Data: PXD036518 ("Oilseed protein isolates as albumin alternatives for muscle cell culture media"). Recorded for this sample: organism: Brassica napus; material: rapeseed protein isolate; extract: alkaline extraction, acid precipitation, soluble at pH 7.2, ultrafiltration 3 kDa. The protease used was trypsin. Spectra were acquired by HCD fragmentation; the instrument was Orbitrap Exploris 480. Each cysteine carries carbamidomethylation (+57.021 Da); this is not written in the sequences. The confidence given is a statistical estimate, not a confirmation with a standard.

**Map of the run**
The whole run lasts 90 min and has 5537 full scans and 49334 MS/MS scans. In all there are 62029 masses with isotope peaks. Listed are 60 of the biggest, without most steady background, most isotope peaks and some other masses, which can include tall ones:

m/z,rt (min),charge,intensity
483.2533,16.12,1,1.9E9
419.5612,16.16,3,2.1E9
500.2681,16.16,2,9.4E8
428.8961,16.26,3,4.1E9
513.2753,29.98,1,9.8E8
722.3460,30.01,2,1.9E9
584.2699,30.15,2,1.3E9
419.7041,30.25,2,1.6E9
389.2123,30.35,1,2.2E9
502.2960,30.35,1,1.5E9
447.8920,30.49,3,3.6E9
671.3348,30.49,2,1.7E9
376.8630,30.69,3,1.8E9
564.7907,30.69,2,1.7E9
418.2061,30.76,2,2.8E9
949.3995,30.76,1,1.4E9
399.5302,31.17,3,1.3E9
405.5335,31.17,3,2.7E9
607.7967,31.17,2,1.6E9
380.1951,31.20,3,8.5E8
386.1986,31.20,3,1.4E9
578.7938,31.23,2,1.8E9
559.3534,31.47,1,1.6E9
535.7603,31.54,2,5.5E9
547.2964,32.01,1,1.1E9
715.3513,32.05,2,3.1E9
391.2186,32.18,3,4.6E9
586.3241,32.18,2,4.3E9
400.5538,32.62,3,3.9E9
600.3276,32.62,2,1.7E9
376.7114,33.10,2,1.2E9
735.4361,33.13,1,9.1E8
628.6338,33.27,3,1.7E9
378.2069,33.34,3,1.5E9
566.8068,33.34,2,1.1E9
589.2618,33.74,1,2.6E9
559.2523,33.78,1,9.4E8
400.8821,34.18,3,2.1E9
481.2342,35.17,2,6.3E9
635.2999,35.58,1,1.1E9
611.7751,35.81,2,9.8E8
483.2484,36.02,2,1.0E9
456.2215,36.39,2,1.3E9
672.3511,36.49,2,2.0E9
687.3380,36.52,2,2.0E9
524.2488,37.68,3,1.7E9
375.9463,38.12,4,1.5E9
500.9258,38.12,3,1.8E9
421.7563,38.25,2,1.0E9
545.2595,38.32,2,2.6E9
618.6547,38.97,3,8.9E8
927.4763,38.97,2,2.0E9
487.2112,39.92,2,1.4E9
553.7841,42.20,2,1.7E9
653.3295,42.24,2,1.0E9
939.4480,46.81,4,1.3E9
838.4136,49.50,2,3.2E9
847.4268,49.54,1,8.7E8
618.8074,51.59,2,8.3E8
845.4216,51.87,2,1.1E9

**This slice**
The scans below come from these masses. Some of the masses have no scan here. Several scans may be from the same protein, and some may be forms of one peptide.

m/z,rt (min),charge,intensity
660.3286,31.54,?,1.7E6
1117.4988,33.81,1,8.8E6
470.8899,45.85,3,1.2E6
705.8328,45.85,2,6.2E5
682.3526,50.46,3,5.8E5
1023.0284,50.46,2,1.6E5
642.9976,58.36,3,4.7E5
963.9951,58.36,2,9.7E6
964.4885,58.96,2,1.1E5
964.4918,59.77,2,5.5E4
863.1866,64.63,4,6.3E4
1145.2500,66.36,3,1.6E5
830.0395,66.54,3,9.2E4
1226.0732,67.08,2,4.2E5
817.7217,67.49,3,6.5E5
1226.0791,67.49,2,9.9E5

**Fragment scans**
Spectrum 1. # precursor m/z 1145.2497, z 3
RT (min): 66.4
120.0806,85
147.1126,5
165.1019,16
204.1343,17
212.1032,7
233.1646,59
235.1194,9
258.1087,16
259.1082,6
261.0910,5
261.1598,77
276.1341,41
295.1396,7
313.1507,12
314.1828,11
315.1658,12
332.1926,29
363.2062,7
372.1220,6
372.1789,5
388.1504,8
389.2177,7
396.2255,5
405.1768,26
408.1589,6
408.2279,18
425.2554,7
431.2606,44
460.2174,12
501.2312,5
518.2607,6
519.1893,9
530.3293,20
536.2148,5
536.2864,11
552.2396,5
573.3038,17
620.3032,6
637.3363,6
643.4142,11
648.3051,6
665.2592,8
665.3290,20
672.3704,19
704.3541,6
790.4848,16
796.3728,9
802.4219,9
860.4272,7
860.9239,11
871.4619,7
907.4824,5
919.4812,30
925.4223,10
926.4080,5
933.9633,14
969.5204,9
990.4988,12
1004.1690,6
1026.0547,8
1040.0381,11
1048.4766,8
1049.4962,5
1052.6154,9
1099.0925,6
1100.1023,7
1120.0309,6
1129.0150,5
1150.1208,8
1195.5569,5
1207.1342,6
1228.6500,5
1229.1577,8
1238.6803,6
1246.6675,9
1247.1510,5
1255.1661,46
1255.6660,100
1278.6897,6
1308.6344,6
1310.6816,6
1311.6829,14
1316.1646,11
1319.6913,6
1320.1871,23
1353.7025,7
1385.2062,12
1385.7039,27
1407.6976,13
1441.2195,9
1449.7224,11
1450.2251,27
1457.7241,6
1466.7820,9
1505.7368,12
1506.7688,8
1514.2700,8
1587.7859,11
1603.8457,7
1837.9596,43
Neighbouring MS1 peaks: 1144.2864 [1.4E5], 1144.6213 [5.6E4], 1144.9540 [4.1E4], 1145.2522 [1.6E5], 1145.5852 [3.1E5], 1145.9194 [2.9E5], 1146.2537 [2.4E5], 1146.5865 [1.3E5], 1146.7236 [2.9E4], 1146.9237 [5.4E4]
Peptide candidates:
- FLFQEMEPNTFLVPHHLDADYVFLVVQGK (99%)
Peaks accounted for: 147.1126 y1+, 204.1343 y2+, 332.1926 y3+, 431.2606 y4+, 530.3293 y5+, 643.4142 y6+, 790.4848 y7+, 1052.6154 y9+, 1238.6803 y11+, 1353.7025 y12+, 1466.7820 y13+, 1603.8457 y14+, 802.4219 y14++, 1837.9596 y16+, 919.4812 y16++, 1099.0925 y19++, 1255.1661 y22++, 1319.6913 y23++, 1385.2062 y24++, 1449.7224 y25++, 261.1598 b2+, 408.2279 b3+, 536.2864 b4+, 665.3290 b5+, 796.3728 b6+, 314.1828 y3-H2O+, 315.1658 y3-NH3+, 1310.6816 y23-H2O++, 1441.2195 y25-NH3++, 648.3051 b5-NH3+, 233.1646 a2+, 637.3363 a5+, 212.1032 internal-PN, 235.1194 internal-PH, 258.1087 internal-QE, 261.0910 internal-EM, 276.1341 internal-FQ, 295.1396 internal-PNT-H2O, 313.1507 internal-PNT, 372.1789 internal-PHH, 389.2177 internal-LFQ, 405.1768 internal-FQE, 460.2174 internal-PNTF, 518.2607 internal-LFQE, 536.2148 internal-FQEM, 573.3038 internal-PNTFL, 672.3704 internal-PNTFLV, 120.0806 Imm-F, 1255.6660 y22++ M+1, 1385.7039 y24++ M+1, 1450.2251 y25++ M+1

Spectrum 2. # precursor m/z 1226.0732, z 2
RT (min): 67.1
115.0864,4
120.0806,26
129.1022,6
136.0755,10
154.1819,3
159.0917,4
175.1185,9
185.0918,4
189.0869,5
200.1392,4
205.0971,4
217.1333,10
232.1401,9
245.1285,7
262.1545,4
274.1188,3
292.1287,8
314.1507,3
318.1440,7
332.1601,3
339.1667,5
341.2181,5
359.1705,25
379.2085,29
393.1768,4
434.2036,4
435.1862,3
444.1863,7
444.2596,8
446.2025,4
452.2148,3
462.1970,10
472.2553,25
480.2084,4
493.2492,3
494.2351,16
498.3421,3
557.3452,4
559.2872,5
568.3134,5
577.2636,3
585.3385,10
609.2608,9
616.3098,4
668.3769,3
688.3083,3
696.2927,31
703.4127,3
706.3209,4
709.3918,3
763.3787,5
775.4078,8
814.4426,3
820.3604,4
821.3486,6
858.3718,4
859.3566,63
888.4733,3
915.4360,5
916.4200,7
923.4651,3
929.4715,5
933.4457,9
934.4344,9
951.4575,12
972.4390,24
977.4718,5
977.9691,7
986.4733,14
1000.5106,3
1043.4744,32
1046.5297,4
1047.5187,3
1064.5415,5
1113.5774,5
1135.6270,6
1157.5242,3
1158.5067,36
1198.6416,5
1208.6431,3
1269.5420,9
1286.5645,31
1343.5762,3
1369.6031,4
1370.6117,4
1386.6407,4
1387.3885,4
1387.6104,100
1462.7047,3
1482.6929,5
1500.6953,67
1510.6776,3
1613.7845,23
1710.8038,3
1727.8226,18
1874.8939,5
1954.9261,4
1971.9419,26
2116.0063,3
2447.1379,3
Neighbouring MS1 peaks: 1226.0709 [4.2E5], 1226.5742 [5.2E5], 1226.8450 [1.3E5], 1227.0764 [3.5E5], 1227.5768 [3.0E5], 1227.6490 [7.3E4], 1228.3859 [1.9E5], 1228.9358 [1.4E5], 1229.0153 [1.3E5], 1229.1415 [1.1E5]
Peptide candidates:
- STFGSPFNLLTQDAIYSN[Deamidated]N[Deamidated]FGR (99%)
Peaks accounted for: 175.1185 y1+, 232.1401 y2+, 379.2085 y3+, 494.2351 y4+, 609.2608 y5+, 696.2927 y6+, 859.3566 y7+, 972.4390 y8+, 1043.4744 y9+, 1158.5067 y10+, 1286.5645 y11+, 1387.6104 y12+, 1500.6953 y13+, 1613.7845 y14+, 1727.8226 y15+, 1874.8939 y16+, 1971.9419 y17+, 986.4733 y17++, 2116.0063 y19+, 189.0869 b2+, 393.1768 b4+, 480.2084 b5+, 577.2636 b6+, 951.4575 b9+, 1064.5415 b10+, 1269.5420 y11-NH3+, 1369.6031 y12-H2O+, 1482.6929 y13-H2O+, 1710.8038 y15-NH3+, 1954.9261 y17-NH3+, 977.4718 y17-H2O++, 977.9691 y17-NH3++, 318.1440 b3-H2O+, 462.1970 b5-H2O+, 706.3209 b7-H2O+, 820.3604 b8-H2O+, 821.3486 b8-NH3+, 933.4457 b9-H2O+, 934.4344 b9-NH3+, 1046.5297 b10-H2O+, 1047.5187 b10-NH3+, 452.2148 a5+, 923.4651 a9+, 185.0918 internal-SP, 205.0971 internal-FG, 217.1333 internal-PF-CO, 245.1285 internal-PF, 274.1188 internal-FGS-H2O, 292.1287 internal-FGS, 314.1507 internal-SPF-H2O, 332.1601 internal-SPF, 341.2181 internal-NLL, 359.1705 internal-PFN, 446.2025 internal-SPFN, 472.2553 internal-PFNL, 585.3385 internal-PFNLL, 120.0806 Imm-F, 136.0755 Imm-Y, 1370.6117 y12-H2O+ M+1

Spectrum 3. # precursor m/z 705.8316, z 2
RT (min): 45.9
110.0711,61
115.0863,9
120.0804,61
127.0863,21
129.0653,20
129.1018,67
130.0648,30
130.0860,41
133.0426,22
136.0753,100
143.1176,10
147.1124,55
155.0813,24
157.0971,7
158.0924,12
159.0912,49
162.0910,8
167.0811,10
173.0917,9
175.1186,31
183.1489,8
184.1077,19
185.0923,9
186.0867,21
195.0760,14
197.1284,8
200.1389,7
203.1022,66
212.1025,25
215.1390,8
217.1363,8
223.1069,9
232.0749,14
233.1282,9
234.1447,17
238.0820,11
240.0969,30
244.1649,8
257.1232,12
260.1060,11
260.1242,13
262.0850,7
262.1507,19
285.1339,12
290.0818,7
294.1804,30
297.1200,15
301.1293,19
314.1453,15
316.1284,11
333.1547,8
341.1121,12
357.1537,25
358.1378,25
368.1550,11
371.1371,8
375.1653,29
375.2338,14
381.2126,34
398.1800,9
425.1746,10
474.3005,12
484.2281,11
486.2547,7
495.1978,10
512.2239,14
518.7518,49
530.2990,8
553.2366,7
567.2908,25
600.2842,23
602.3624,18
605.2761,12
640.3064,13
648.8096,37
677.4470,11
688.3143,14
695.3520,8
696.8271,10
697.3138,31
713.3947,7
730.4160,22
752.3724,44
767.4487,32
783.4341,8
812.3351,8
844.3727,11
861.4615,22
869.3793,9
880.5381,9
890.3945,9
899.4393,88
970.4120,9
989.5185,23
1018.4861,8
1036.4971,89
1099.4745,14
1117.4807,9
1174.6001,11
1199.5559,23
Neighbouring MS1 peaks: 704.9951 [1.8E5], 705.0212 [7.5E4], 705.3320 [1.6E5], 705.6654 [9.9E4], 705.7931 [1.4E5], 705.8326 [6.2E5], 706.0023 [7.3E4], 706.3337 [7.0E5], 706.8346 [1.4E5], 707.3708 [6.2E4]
Peptide candidates:
- NPYHFGQWSFK (99%)
Peaks accounted for: 147.1124 y1+, 294.1804 y2+, 381.2126 y3+, 567.2908 y4+, 695.3520 y5+, 752.3724 y6+, 899.4393 y7+, 1036.4971 y8+, 518.7518 y8++, 1199.5559 y9+, 600.2842 y9++, 648.8096 y10++, 212.1025 b2+, 375.1653 b3+, 512.2239 b4+, 844.3727 b7+, 1117.4807 b9+, 129.1018 y1-H2O+, 130.0860 y1-NH3+, 1018.4861 y8-H2O+, 195.0760 b2-NH3+, 357.1537 b3-H2O+, 358.1378 b3-NH3+, 495.1978 b4-NH3+, 1099.4745 b9-H2O+, 184.1077 a2+, 484.2281 a4+, 696.8271 precursor-H2O++, 697.3138 precursor-NH3++, 158.0924 internal-GQ-CO, 186.0867 internal-GQ, 285.1339 internal-HF, 301.1293 internal-YH, 333.1547 internal-FGQ, 398.1800 internal-PYH, 110.0711 Imm-H, 120.0804 Imm-F, 136.0753 Imm-Y, 159.0912 Imm-W

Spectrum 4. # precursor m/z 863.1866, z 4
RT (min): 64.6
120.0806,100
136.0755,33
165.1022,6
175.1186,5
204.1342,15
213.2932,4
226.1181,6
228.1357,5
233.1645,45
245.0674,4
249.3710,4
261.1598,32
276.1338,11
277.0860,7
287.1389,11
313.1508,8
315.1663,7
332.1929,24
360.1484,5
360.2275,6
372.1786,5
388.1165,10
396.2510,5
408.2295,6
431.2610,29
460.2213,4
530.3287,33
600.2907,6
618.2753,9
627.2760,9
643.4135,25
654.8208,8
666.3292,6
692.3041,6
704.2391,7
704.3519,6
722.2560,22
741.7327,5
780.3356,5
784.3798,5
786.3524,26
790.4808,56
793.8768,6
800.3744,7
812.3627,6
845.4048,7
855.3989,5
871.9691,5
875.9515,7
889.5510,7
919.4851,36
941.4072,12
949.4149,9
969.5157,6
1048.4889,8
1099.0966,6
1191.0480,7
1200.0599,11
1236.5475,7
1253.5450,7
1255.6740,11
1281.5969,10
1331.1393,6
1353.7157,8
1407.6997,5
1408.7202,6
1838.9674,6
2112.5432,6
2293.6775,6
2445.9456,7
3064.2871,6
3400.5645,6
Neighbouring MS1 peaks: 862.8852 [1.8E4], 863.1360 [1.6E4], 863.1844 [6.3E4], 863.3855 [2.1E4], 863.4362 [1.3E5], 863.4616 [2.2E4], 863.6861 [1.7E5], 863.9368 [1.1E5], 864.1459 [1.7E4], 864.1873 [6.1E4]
Against scan 1, this peptide measures about 15.99 Da heavier. The peaks in common include that scan's y3+, y4+, y5+, y6+, y7+, y12+, y16++ and y19++. Moved by the same mass: that scan's b6+ to 812.3627.
Peptide candidates:
- FLFQEM[Oxidation]EPNTFLVPHHLDADYVFLVVQGK (99%)
Peaks accounted for: 204.1342 y2+, 332.1929 y3+, 431.2610 y4+, 530.3287 y5+, 643.4135 y6+, 790.4808 y7+, 889.5510 y8+, 1353.7157 y12+, 919.4851 y16++, 1099.0966 y19++, 261.1598 b2+, 408.2295 b3+, 812.3627 b6+, 941.4072 b7+, 1253.5450 b10+, 315.1663 y3-NH3+, 1191.0480 b20-NH3++, 233.1645 a2+, 228.1357 internal-VQ, 276.1338 internal-FQ, 277.0860 internal-EM[Oxidation], 313.1508 internal-PNT, 360.2275 internal-FLV, 372.1786 internal-PHH, 460.2213 internal-PNTF, 600.2907 internal-PHHLD, 120.0806 Imm-F, 136.0755 Imm-Y

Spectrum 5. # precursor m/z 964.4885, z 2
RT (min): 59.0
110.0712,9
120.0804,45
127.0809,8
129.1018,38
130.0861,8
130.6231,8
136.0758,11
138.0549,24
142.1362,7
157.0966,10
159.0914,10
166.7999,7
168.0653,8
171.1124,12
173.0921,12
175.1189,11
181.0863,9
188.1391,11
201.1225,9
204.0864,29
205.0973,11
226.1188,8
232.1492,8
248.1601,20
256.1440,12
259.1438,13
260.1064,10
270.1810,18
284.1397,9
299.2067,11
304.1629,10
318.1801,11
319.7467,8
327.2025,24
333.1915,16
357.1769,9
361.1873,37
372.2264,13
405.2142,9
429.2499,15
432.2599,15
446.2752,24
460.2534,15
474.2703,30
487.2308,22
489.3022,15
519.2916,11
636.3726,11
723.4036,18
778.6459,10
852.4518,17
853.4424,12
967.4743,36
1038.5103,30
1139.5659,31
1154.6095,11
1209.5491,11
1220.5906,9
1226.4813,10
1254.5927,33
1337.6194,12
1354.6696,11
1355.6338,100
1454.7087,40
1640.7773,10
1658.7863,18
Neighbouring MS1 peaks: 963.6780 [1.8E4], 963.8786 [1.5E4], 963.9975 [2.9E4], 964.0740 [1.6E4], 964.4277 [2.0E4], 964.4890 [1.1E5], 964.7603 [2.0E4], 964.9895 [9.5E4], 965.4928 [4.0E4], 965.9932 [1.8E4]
Peptide candidates:
- GVIGFVTDTAN[Deamidated]ESFQITK (98%)
Peaks accounted for: 248.1601 y2+, 489.3022 y4+, 636.3726 y5+, 723.4036 y6+, 852.4518 y7+, 967.4743 y8+, 1038.5103 y9+, 1139.5659 y10+, 1254.5927 y11+, 1355.6338 y12+, 1454.7087 y13+, 1658.7863 y15+, 157.0966 b2+, 270.1810 b3+, 327.2025 b4+, 474.2703 b5+, 130.0861 y1-NH3+, 1337.6194 y12-H2O+, 1640.7773 y15-H2O+, 129.1018 a2+, 299.2067 a4+, 446.2752 a5+, 171.1124 internal-IG, 173.0921 internal-TA, 201.1225 internal-VT, 205.0973 internal-GF, 304.1629 internal-GFV, 318.1801 internal-IGF, 405.2142 internal-GFVT, 120.0804 Imm-F

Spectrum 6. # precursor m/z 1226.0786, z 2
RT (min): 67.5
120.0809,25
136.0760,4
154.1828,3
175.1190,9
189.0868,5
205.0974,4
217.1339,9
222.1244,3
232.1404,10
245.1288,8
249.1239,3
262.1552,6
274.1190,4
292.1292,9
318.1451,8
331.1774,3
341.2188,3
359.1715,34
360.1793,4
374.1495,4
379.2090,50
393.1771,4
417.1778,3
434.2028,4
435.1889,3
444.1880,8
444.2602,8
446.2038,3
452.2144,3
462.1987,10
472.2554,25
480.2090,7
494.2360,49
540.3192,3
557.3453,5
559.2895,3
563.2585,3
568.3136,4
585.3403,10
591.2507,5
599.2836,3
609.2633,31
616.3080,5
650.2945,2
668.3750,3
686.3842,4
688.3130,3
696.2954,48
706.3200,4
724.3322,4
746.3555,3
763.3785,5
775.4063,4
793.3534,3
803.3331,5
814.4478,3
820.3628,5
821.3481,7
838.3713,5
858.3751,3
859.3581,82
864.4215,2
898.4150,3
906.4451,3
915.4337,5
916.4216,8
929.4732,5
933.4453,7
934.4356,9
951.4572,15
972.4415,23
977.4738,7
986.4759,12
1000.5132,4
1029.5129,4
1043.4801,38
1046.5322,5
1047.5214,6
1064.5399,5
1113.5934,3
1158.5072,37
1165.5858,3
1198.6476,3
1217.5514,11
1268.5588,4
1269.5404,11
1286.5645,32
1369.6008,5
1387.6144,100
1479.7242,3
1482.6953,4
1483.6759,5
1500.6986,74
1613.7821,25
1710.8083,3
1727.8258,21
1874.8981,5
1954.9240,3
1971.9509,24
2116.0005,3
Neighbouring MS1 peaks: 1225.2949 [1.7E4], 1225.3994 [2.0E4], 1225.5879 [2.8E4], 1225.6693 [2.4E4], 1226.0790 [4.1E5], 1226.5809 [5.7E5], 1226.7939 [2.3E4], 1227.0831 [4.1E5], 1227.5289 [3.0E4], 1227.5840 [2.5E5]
Same precursor as scan 2 and at about the same time. The peaks in common include that scan's y12+, y13+, y14+, y15+, y16+, y17+, y17++ and y19+.
Peptide candidates:
- STFGSPFNLLTQDAIYSN[Deamidated]N[Deamidated]FGR (99%)
Peaks accounted for: 175.1190 y1+, 232.1404 y2+, 379.2090 y3+, 494.2360 y4+, 609.2633 y5+, 696.2954 y6+, 859.3581 y7+, 972.4415 y8+, 1043.4801 y9+, 1158.5072 y10+, 1286.5645 y11+, 1387.6144 y12+, 1500.6986 y13+, 1613.7821 y14+, 1727.8258 y15+, 864.4215 y15++, 1874.8981 y16+, 1971.9509 y17+, 986.4759 y17++, 2116.0005 y19+, 189.0868 b2+, 393.1771 b4+, 480.2090 b5+, 724.3322 b7+, 838.3713 b8+, 951.4572 b9+, 1064.5399 b10+, 1165.5858 b11+, 1479.7242 b14+, 1268.5588 y11-H2O+, 1269.5404 y11-NH3+, 1369.6008 y12-H2O+, 1482.6953 y13-H2O+, 1483.6759 y13-NH3+, 1710.8083 y15-NH3+, 1954.9240 y17-NH3+, 977.4738 y17-H2O++, 318.1451 b3-H2O+, 462.1987 b5-H2O+, 706.3200 b7-H2O+, 820.3628 b8-H2O+, 821.3481 b8-NH3+, 933.4453 b9-H2O+, 934.4356 b9-NH3+, 1046.5322 b10-H2O+, 1047.5214 b10-NH3+, 452.2144 a5+, 205.0974 internal-FG, 217.1339 internal-PF-CO, 245.1288 internal-PF, 249.1239 internal-TF, 274.1190 internal-FGS-H2O, 292.1292 internal-FGS, 341.2188 internal-NLL, 359.1715 internal-PFN, 446.2038 internal-SPFN, 472.2554 internal-PFNL, 585.3403 internal-PFNLL, 686.3842 internal-PFNLLT, 120.0809 Imm-F, 136.0760 Imm-Y

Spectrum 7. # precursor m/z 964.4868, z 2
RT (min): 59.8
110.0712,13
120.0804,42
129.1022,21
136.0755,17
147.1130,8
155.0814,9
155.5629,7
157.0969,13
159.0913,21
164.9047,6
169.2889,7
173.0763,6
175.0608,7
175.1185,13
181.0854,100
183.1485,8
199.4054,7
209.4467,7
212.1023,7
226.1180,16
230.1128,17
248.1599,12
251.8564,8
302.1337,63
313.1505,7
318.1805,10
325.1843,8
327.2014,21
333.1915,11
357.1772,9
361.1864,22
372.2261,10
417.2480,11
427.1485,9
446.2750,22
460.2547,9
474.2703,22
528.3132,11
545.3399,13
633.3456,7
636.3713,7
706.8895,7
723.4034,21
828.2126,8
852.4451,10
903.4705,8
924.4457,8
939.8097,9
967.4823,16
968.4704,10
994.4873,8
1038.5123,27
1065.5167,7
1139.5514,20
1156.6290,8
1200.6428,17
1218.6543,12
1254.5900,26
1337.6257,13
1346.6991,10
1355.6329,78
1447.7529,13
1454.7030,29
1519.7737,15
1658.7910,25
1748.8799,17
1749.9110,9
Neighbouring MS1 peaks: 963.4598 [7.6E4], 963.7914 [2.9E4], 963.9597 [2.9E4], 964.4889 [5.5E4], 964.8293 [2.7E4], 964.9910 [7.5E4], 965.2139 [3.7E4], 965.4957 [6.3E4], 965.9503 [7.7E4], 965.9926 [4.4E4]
Same precursor as scan 5. The peaks in common include that scan's y7+, y8+, y9+, y10+, y11+, y12+, y13+ and y15+.
Peptide candidates:
- GVIGFVTDTAN[Deamidated]ESFQITK (99%)
Peaks accounted for: 147.1130 y1+, 248.1599 y2+, 636.3713 y5+, 723.4034 y6+, 852.4451 y7+, 967.4823 y8+, 1038.5123 y9+, 1139.5514 y10+, 1254.5900 y11+, 1355.6329 y12+, 1454.7030 y13+, 1658.7910 y15+, 157.0969 b2+, 327.2014 b4+, 474.2703 b5+, 1337.6257 y12-H2O+, 129.1022 a2+, 446.2750 a5+, 318.1805 internal-IGF, 417.2480 internal-VIGF, 120.0804 Imm-F

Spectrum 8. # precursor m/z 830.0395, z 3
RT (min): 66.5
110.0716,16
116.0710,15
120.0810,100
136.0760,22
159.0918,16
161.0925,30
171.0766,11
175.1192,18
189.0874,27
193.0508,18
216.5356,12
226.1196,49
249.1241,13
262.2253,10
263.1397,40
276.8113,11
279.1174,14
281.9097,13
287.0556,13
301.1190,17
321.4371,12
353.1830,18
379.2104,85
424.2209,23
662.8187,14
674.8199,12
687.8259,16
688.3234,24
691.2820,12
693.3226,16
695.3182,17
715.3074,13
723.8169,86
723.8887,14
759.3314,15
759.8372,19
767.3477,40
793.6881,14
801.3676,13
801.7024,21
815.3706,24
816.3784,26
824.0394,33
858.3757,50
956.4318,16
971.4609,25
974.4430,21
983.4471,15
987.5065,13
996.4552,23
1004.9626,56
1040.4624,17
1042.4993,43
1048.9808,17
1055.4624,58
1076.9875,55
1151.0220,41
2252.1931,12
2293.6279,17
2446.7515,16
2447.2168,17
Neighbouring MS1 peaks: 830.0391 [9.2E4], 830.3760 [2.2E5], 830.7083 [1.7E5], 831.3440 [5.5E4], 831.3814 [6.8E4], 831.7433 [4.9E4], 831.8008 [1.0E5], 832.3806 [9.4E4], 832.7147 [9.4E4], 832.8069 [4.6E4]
Peptide candidates:
- STFGSPFNLLTQDAIYSNDFGR + a calcium ion in place of two protons (+37.947 Da) (site open) (40%)
Peaks accounted for: 175.1192 y1+, 379.2104 y3+, 695.3182 y6+, 858.3757 y7+, 971.4609 y8+, 1042.4993 y9+, 956.4318 y16++, 1004.9626 y17++, 1076.9875 y19++, 767.3477 y20+++, 189.0874 b2+, 996.4552 y17-NH3++, 171.0766 b2-H2O+, 161.0925 a2+, 824.0394 precursor-H2O+++, 120.0810 Imm-F, 136.0760 Imm-Y

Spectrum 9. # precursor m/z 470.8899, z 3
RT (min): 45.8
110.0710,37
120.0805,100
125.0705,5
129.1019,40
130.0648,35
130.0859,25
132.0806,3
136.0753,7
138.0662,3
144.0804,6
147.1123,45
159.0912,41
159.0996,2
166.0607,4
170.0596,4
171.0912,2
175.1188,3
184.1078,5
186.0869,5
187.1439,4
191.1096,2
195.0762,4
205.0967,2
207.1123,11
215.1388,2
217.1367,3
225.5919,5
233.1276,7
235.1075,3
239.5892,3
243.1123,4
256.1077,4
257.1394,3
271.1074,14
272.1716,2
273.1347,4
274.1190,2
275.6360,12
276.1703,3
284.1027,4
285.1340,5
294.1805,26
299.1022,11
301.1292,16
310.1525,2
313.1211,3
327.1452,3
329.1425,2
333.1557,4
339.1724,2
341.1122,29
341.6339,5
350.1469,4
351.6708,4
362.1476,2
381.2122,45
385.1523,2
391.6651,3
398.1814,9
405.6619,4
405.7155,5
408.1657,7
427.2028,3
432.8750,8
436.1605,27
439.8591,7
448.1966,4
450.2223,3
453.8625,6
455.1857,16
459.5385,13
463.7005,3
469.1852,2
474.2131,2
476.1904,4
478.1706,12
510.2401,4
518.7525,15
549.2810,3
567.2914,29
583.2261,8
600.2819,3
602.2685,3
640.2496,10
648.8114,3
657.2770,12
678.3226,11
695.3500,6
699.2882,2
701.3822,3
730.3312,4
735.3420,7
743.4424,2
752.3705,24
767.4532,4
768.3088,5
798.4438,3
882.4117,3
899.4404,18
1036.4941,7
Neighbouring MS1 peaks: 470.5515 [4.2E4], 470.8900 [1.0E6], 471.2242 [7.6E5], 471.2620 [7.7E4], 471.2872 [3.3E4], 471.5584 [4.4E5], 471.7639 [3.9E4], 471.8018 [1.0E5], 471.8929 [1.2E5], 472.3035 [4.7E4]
Same neutral mass as scan 3, at another charge and at about the same time. Shared peaks include that scan's y4+, y5+, y6+, y7+, y8+, y8++, y9++ and y10++.
Peptide candidates:
- NPYHFGQWSFK (99%)
Peaks accounted for: 147.1123 y1+, 294.1805 y2+, 381.2122 y3+, 191.1096 y3++, 567.2914 y4+, 695.3500 y5+, 752.3705 y6+, 899.4404 y7+, 450.2223 y7++, 1036.4941 y8+, 518.7525 y8++, 600.2819 y9++, 648.8114 y10++, 432.8750 y10+++, 129.1019 y1-H2O+, 130.0859 y1-NH3+, 276.1703 y2-H2O+, 549.2810 y4-H2O+, 275.6360 y4-NH3++, 678.3226 y5-NH3+, 339.1724 y5-H2O++, 735.3420 y6-NH3+, 882.4117 y7-NH3+, 510.2401 y8-NH3++, 195.0762 b2-NH3+, 699.2882 b6-NH3+, 350.1469 b6-NH3++, 184.1078 a2+, 186.0869 internal-GQ, 205.0967 internal-FG, 207.1123 internal-SF-CO, 235.1075 internal-SF, 256.1077 internal-WS-H2O, 257.1394 internal-HF-CO, 273.1347 internal-YH-CO, 274.1190 internal-WS, 285.1340 internal-HF, 301.1292 internal-YH, 333.1557 internal-FGQ, 398.1814 internal-PYH, 448.1966 internal-YHF, 602.2685 internal-PYHFG, 730.3312 internal-PYHFGQ, 110.0710 Imm-H, 120.0805 Imm-F, 136.0753 Imm-Y, 159.0912 Imm-W

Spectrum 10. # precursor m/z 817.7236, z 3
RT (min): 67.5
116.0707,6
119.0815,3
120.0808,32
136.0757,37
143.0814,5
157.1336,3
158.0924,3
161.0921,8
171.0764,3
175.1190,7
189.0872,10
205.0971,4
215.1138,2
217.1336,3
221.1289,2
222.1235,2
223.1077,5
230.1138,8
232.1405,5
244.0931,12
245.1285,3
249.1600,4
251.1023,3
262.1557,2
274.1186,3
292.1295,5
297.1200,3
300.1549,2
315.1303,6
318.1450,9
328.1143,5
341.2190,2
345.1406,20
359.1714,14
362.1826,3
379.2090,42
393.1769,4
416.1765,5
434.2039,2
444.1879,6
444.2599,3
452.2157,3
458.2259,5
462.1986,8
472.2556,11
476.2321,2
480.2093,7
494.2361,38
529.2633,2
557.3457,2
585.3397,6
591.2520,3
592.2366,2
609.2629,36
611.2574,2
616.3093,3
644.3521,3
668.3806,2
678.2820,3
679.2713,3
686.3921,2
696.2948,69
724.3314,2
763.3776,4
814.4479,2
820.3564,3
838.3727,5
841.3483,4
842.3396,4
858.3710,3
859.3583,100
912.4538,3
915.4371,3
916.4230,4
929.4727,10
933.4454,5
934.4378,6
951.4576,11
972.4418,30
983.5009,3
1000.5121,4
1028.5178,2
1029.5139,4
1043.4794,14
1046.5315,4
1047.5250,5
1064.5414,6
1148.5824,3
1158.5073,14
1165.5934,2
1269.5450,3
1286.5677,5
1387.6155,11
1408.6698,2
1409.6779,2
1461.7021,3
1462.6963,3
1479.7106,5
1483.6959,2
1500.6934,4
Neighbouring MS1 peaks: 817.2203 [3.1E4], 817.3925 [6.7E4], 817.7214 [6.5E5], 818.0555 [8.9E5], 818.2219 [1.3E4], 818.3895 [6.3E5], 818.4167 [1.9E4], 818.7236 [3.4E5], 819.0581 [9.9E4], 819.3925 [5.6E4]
Same neutral mass as scan 6, in a different charge state and at about the same time. Recurring here: that scan's y6+, y7+, y8+, y9+, y10+, y11+, y12+ and y13+.
Peptide candidates:
- STFGSPFNLLTQDAIYSN[Deamidated]N[Deamidated]FGR (99%)
Peaks accounted for: 175.1190 y1+, 232.1405 y2+, 379.2090 y3+, 494.2361 y4+, 609.2629 y5+, 696.2948 y6+, 859.3583 y7+, 972.4418 y8+, 1043.4794 y9+, 1158.5073 y10+, 1286.5677 y11+, 1387.6155 y12+, 1500.6934 y13+, 189.0872 b2+, 393.1769 b4+, 480.2093 b5+, 724.3314 b7+, 838.3727 b8+, 951.4576 b9+, 1064.5414 b10+, 1165.5934 b11+, 1408.6698 b13+, 1479.7106 b14+, 158.0924 y1-NH3+, 215.1138 y2-NH3+, 362.1826 y3-NH3+, 592.2366 y5-NH3+, 678.2820 y6-H2O+, 679.2713 y6-NH3+, 841.3483 y7-H2O+, 842.3396 y7-NH3+, 1269.5450 y11-NH3+, 171.0764 b2-H2O+, 318.1450 b3-H2O+, 462.1986 b5-H2O+, 820.3564 b8-H2O+, 933.4454 b9-H2O+, 934.4378 b9-NH3+, 1046.5315 b10-H2O+, 1461.7021 b14-H2O+, 1462.6963 b14-NH3+, 161.0921 a2+, 452.2157 a5+, 205.0971 internal-FG, 217.1336 internal-PF-CO, 223.1077 internal-YS-CO, 230.1138 internal-TQ, 244.0931 internal-QD, 245.1285 internal-PF, 251.1023 internal-YS, 274.1186 internal-FGS-H2O, 292.1295 internal-FGS, 300.1549 internal-DAI, 315.1303 internal-QDA, 341.2190 internal-NLL, 345.1406 internal-TQD, 359.1714 internal-PFN, 416.1765 internal-TQDA, 458.2259 internal-LTQD, 472.2556 internal-PFNL, 585.3397 internal-PFNLL, 686.3921 internal-PFNLLT, 120.0808 Imm-F, 136.0757 Imm-Y, 1409.6779 b13+ M+1

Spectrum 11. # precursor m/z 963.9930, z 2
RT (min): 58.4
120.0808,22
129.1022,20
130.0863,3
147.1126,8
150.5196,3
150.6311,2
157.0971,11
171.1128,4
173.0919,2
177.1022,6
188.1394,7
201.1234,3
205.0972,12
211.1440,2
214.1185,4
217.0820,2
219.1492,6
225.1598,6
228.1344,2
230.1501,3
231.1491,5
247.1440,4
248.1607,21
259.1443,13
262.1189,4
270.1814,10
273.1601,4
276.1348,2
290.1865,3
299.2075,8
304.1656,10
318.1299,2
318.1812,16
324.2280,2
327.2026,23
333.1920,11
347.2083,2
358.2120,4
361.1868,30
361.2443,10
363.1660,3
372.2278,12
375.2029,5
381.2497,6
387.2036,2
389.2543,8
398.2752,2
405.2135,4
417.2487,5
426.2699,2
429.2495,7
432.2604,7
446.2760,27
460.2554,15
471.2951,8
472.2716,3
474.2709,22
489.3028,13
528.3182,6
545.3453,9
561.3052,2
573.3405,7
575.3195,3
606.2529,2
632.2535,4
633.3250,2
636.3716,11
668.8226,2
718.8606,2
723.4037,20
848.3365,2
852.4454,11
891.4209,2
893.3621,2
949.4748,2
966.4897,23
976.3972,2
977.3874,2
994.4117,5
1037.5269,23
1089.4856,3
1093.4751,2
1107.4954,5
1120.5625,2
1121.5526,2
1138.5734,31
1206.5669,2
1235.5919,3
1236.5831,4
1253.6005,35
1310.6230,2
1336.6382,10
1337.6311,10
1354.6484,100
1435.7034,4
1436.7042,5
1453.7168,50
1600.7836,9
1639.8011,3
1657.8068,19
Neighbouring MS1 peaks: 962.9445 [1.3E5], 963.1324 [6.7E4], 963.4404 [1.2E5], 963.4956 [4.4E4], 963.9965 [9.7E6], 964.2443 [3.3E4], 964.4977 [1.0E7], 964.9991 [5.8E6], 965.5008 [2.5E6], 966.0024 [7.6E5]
Against scan 7, this peptide measures about 0.99 Da lighter. Shared peaks include scan 7's b2+, b4+, b5+, y1+, y2+, y5+, y6+ and y7+. Shifted by that mass: scan 7's y8+ to 966.4897, y9+ to 1037.5269, y10+ to 1138.5734, y11+ to 1253.6005, y12+ to 1354.6484.
Peptide candidates:
- GVIGFVTDTANESFQITK (99%)
Peaks accounted for: 147.1126 y1+, 248.1607 y2+, 361.2443 y3+, 489.3028 y4+, 636.3716 y5+, 723.4037 y6+, 852.4454 y7+, 966.4897 y8+, 1037.5269 y9+, 1138.5734 y10+, 1253.6005 y11+, 1354.6484 y12+, 1453.7168 y13+, 1600.7836 y14+, 1657.8068 y15+, 157.0971 b2+, 270.1814 b3+, 327.2026 b4+, 474.2709 b5+, 573.3405 b6+, 130.0863 y1-NH3+, 230.1501 y2-H2O+, 471.2951 y4-H2O+, 472.2716 y4-NH3+, 1120.5625 y10-H2O+, 1121.5526 y10-NH3+, 1235.5919 y11-H2O+, 1236.5831 y11-NH3+, 1336.6382 y12-H2O+, 1337.6311 y12-NH3+, 668.8226 y12-H2O++, 1435.7034 y13-H2O+, 1639.8011 y15-H2O+, 129.1022 a2+, 299.2075 a4+, 446.2760 a5+, 545.3453 a6+, 171.1128 internal-IG, 173.0919 internal-TA, 177.1022 internal-GF-CO, 201.1234 internal-VT, 205.0972 internal-GF, 217.0820 internal-TD, 219.1492 internal-FV-CO, 247.1440 internal-FV, 276.1348 internal-FQ, 304.1656 internal-GFV, 318.1299 internal-TDT, 318.1812 internal-IGF, 363.1660 internal-SFQ, 405.2135 internal-GFVT, 417.2487 internal-VIGF, 120.0808 Imm-F, 1436.7042 y13-H2O+ M+1

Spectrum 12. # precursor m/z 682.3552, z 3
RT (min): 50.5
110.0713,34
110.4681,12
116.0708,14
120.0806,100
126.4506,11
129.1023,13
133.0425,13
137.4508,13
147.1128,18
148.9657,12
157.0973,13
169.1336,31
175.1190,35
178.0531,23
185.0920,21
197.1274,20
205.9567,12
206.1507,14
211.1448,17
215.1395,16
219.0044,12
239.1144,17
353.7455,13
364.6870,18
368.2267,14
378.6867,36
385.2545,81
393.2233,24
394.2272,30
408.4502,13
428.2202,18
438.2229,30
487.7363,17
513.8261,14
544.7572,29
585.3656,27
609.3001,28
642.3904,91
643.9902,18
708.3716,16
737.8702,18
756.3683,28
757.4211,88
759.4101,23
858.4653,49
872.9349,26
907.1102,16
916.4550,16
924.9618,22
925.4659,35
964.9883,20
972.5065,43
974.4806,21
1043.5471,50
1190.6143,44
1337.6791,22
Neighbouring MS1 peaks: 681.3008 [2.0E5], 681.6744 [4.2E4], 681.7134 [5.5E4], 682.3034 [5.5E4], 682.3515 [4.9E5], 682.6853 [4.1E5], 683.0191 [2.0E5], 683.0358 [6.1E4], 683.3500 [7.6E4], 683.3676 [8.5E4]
Peptide candidates:
- VPSSVTHFFANTN[Deamidated]GTVPLR (99%)
Peaks accounted for: 175.1190 y1+, 385.2545 y3+, 585.3656 y5+, 642.3904 y6+, 757.4211 y7+, 858.4653 y8+, 972.5065 y9+, 1043.5471 y10+, 1190.6143 y11+, 1337.6791 y12+, 737.8702 y13++, 924.9618 y17++, 197.1274 b2+, 708.3716 b7+, 428.2202 b8++, 368.2267 y3-NH3+, 872.9349 y16-NH3++, 916.4550 y17-NH3++, 169.1336 a2+, 157.0973 internal-PS-CO, 185.0920 internal-PS, 211.1448 internal-PL, 239.1144 internal-TH, 609.3001 internal-PSSVTH, 110.0713 Imm-H, 120.0806 Imm-F, 925.4659 y17++ M+1

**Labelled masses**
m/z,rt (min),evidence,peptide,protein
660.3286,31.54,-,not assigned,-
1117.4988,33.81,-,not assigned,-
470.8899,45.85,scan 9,NPYHFGQWSFK,hypothetical protein (A0A078H9R3)
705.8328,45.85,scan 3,NPYHFGQWSFK,hypothetical protein (A0A078H9R3)
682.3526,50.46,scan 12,VPSSVTHFFANTN[Deamidated]GTVPLR,hypothetical protein (A0A078H9R3)
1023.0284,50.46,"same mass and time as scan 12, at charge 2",VPSSVTHFFANTN[Deamidated]GTVPLR,hypothetical protein (A0A078H9R3)
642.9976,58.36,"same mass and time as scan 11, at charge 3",GVIGFVTDTANESFQITK,hypothetical protein (A0A078H9R3)
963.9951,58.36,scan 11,GVIGFVTDTANESFQITK,hypothetical protein (A0A078H9R3)
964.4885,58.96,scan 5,GVIGFVTDTAN[Deamidated]ESFQITK,hypothetical protein (A0A078H9R3)
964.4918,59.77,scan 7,GVIGFVTDTAN[Deamidated]ESFQITK,hypothetical protein (A0A078H9R3)
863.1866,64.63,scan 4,FLFQEM[Oxidation]EPNTFLVPHHLDADYVFLVVQGK,hypothetical protein (A0A078H9R3)
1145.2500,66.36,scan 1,FLFQEMEPNTFLVPHHLDADYVFLVVQGK,hypothetical protein (A0A078H9R3)
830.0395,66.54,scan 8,STFGSPFNLLTQDAIYSNDFGR with a calcium ion in place of two protons (+37.947 Da); the site is not settled (only a guess),"a variant or close relative of hypothetical protein (A0A078H9R3), if the peptide is right"
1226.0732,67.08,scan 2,STFGSPFNLLTQDAIYSN[Deamidated]N[Deamidated]FGR,a variant or close relative of hypothetical protein (A0A078H9R3)
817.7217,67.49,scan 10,STFGSPFNLLTQDAIYSN[Deamidated]N[Deamidated]FGR,a variant or close relative of hypothetical protein (A0A078H9R3)
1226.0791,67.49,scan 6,STFGSPFNLLTQDAIYSN[Deamidated]N[Deamidated]FGR,a variant or close relative of hypothetical protein (A0A078H9R3)

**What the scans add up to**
- Scans 1, 2, 3, 4, 5, 6, 7, 9, 10, 11 and 12: 5 peptides of hypothetical protein (BnaA01g24560D, A0A078H9R3) or of its close relatives. Scan 8 may belong here too.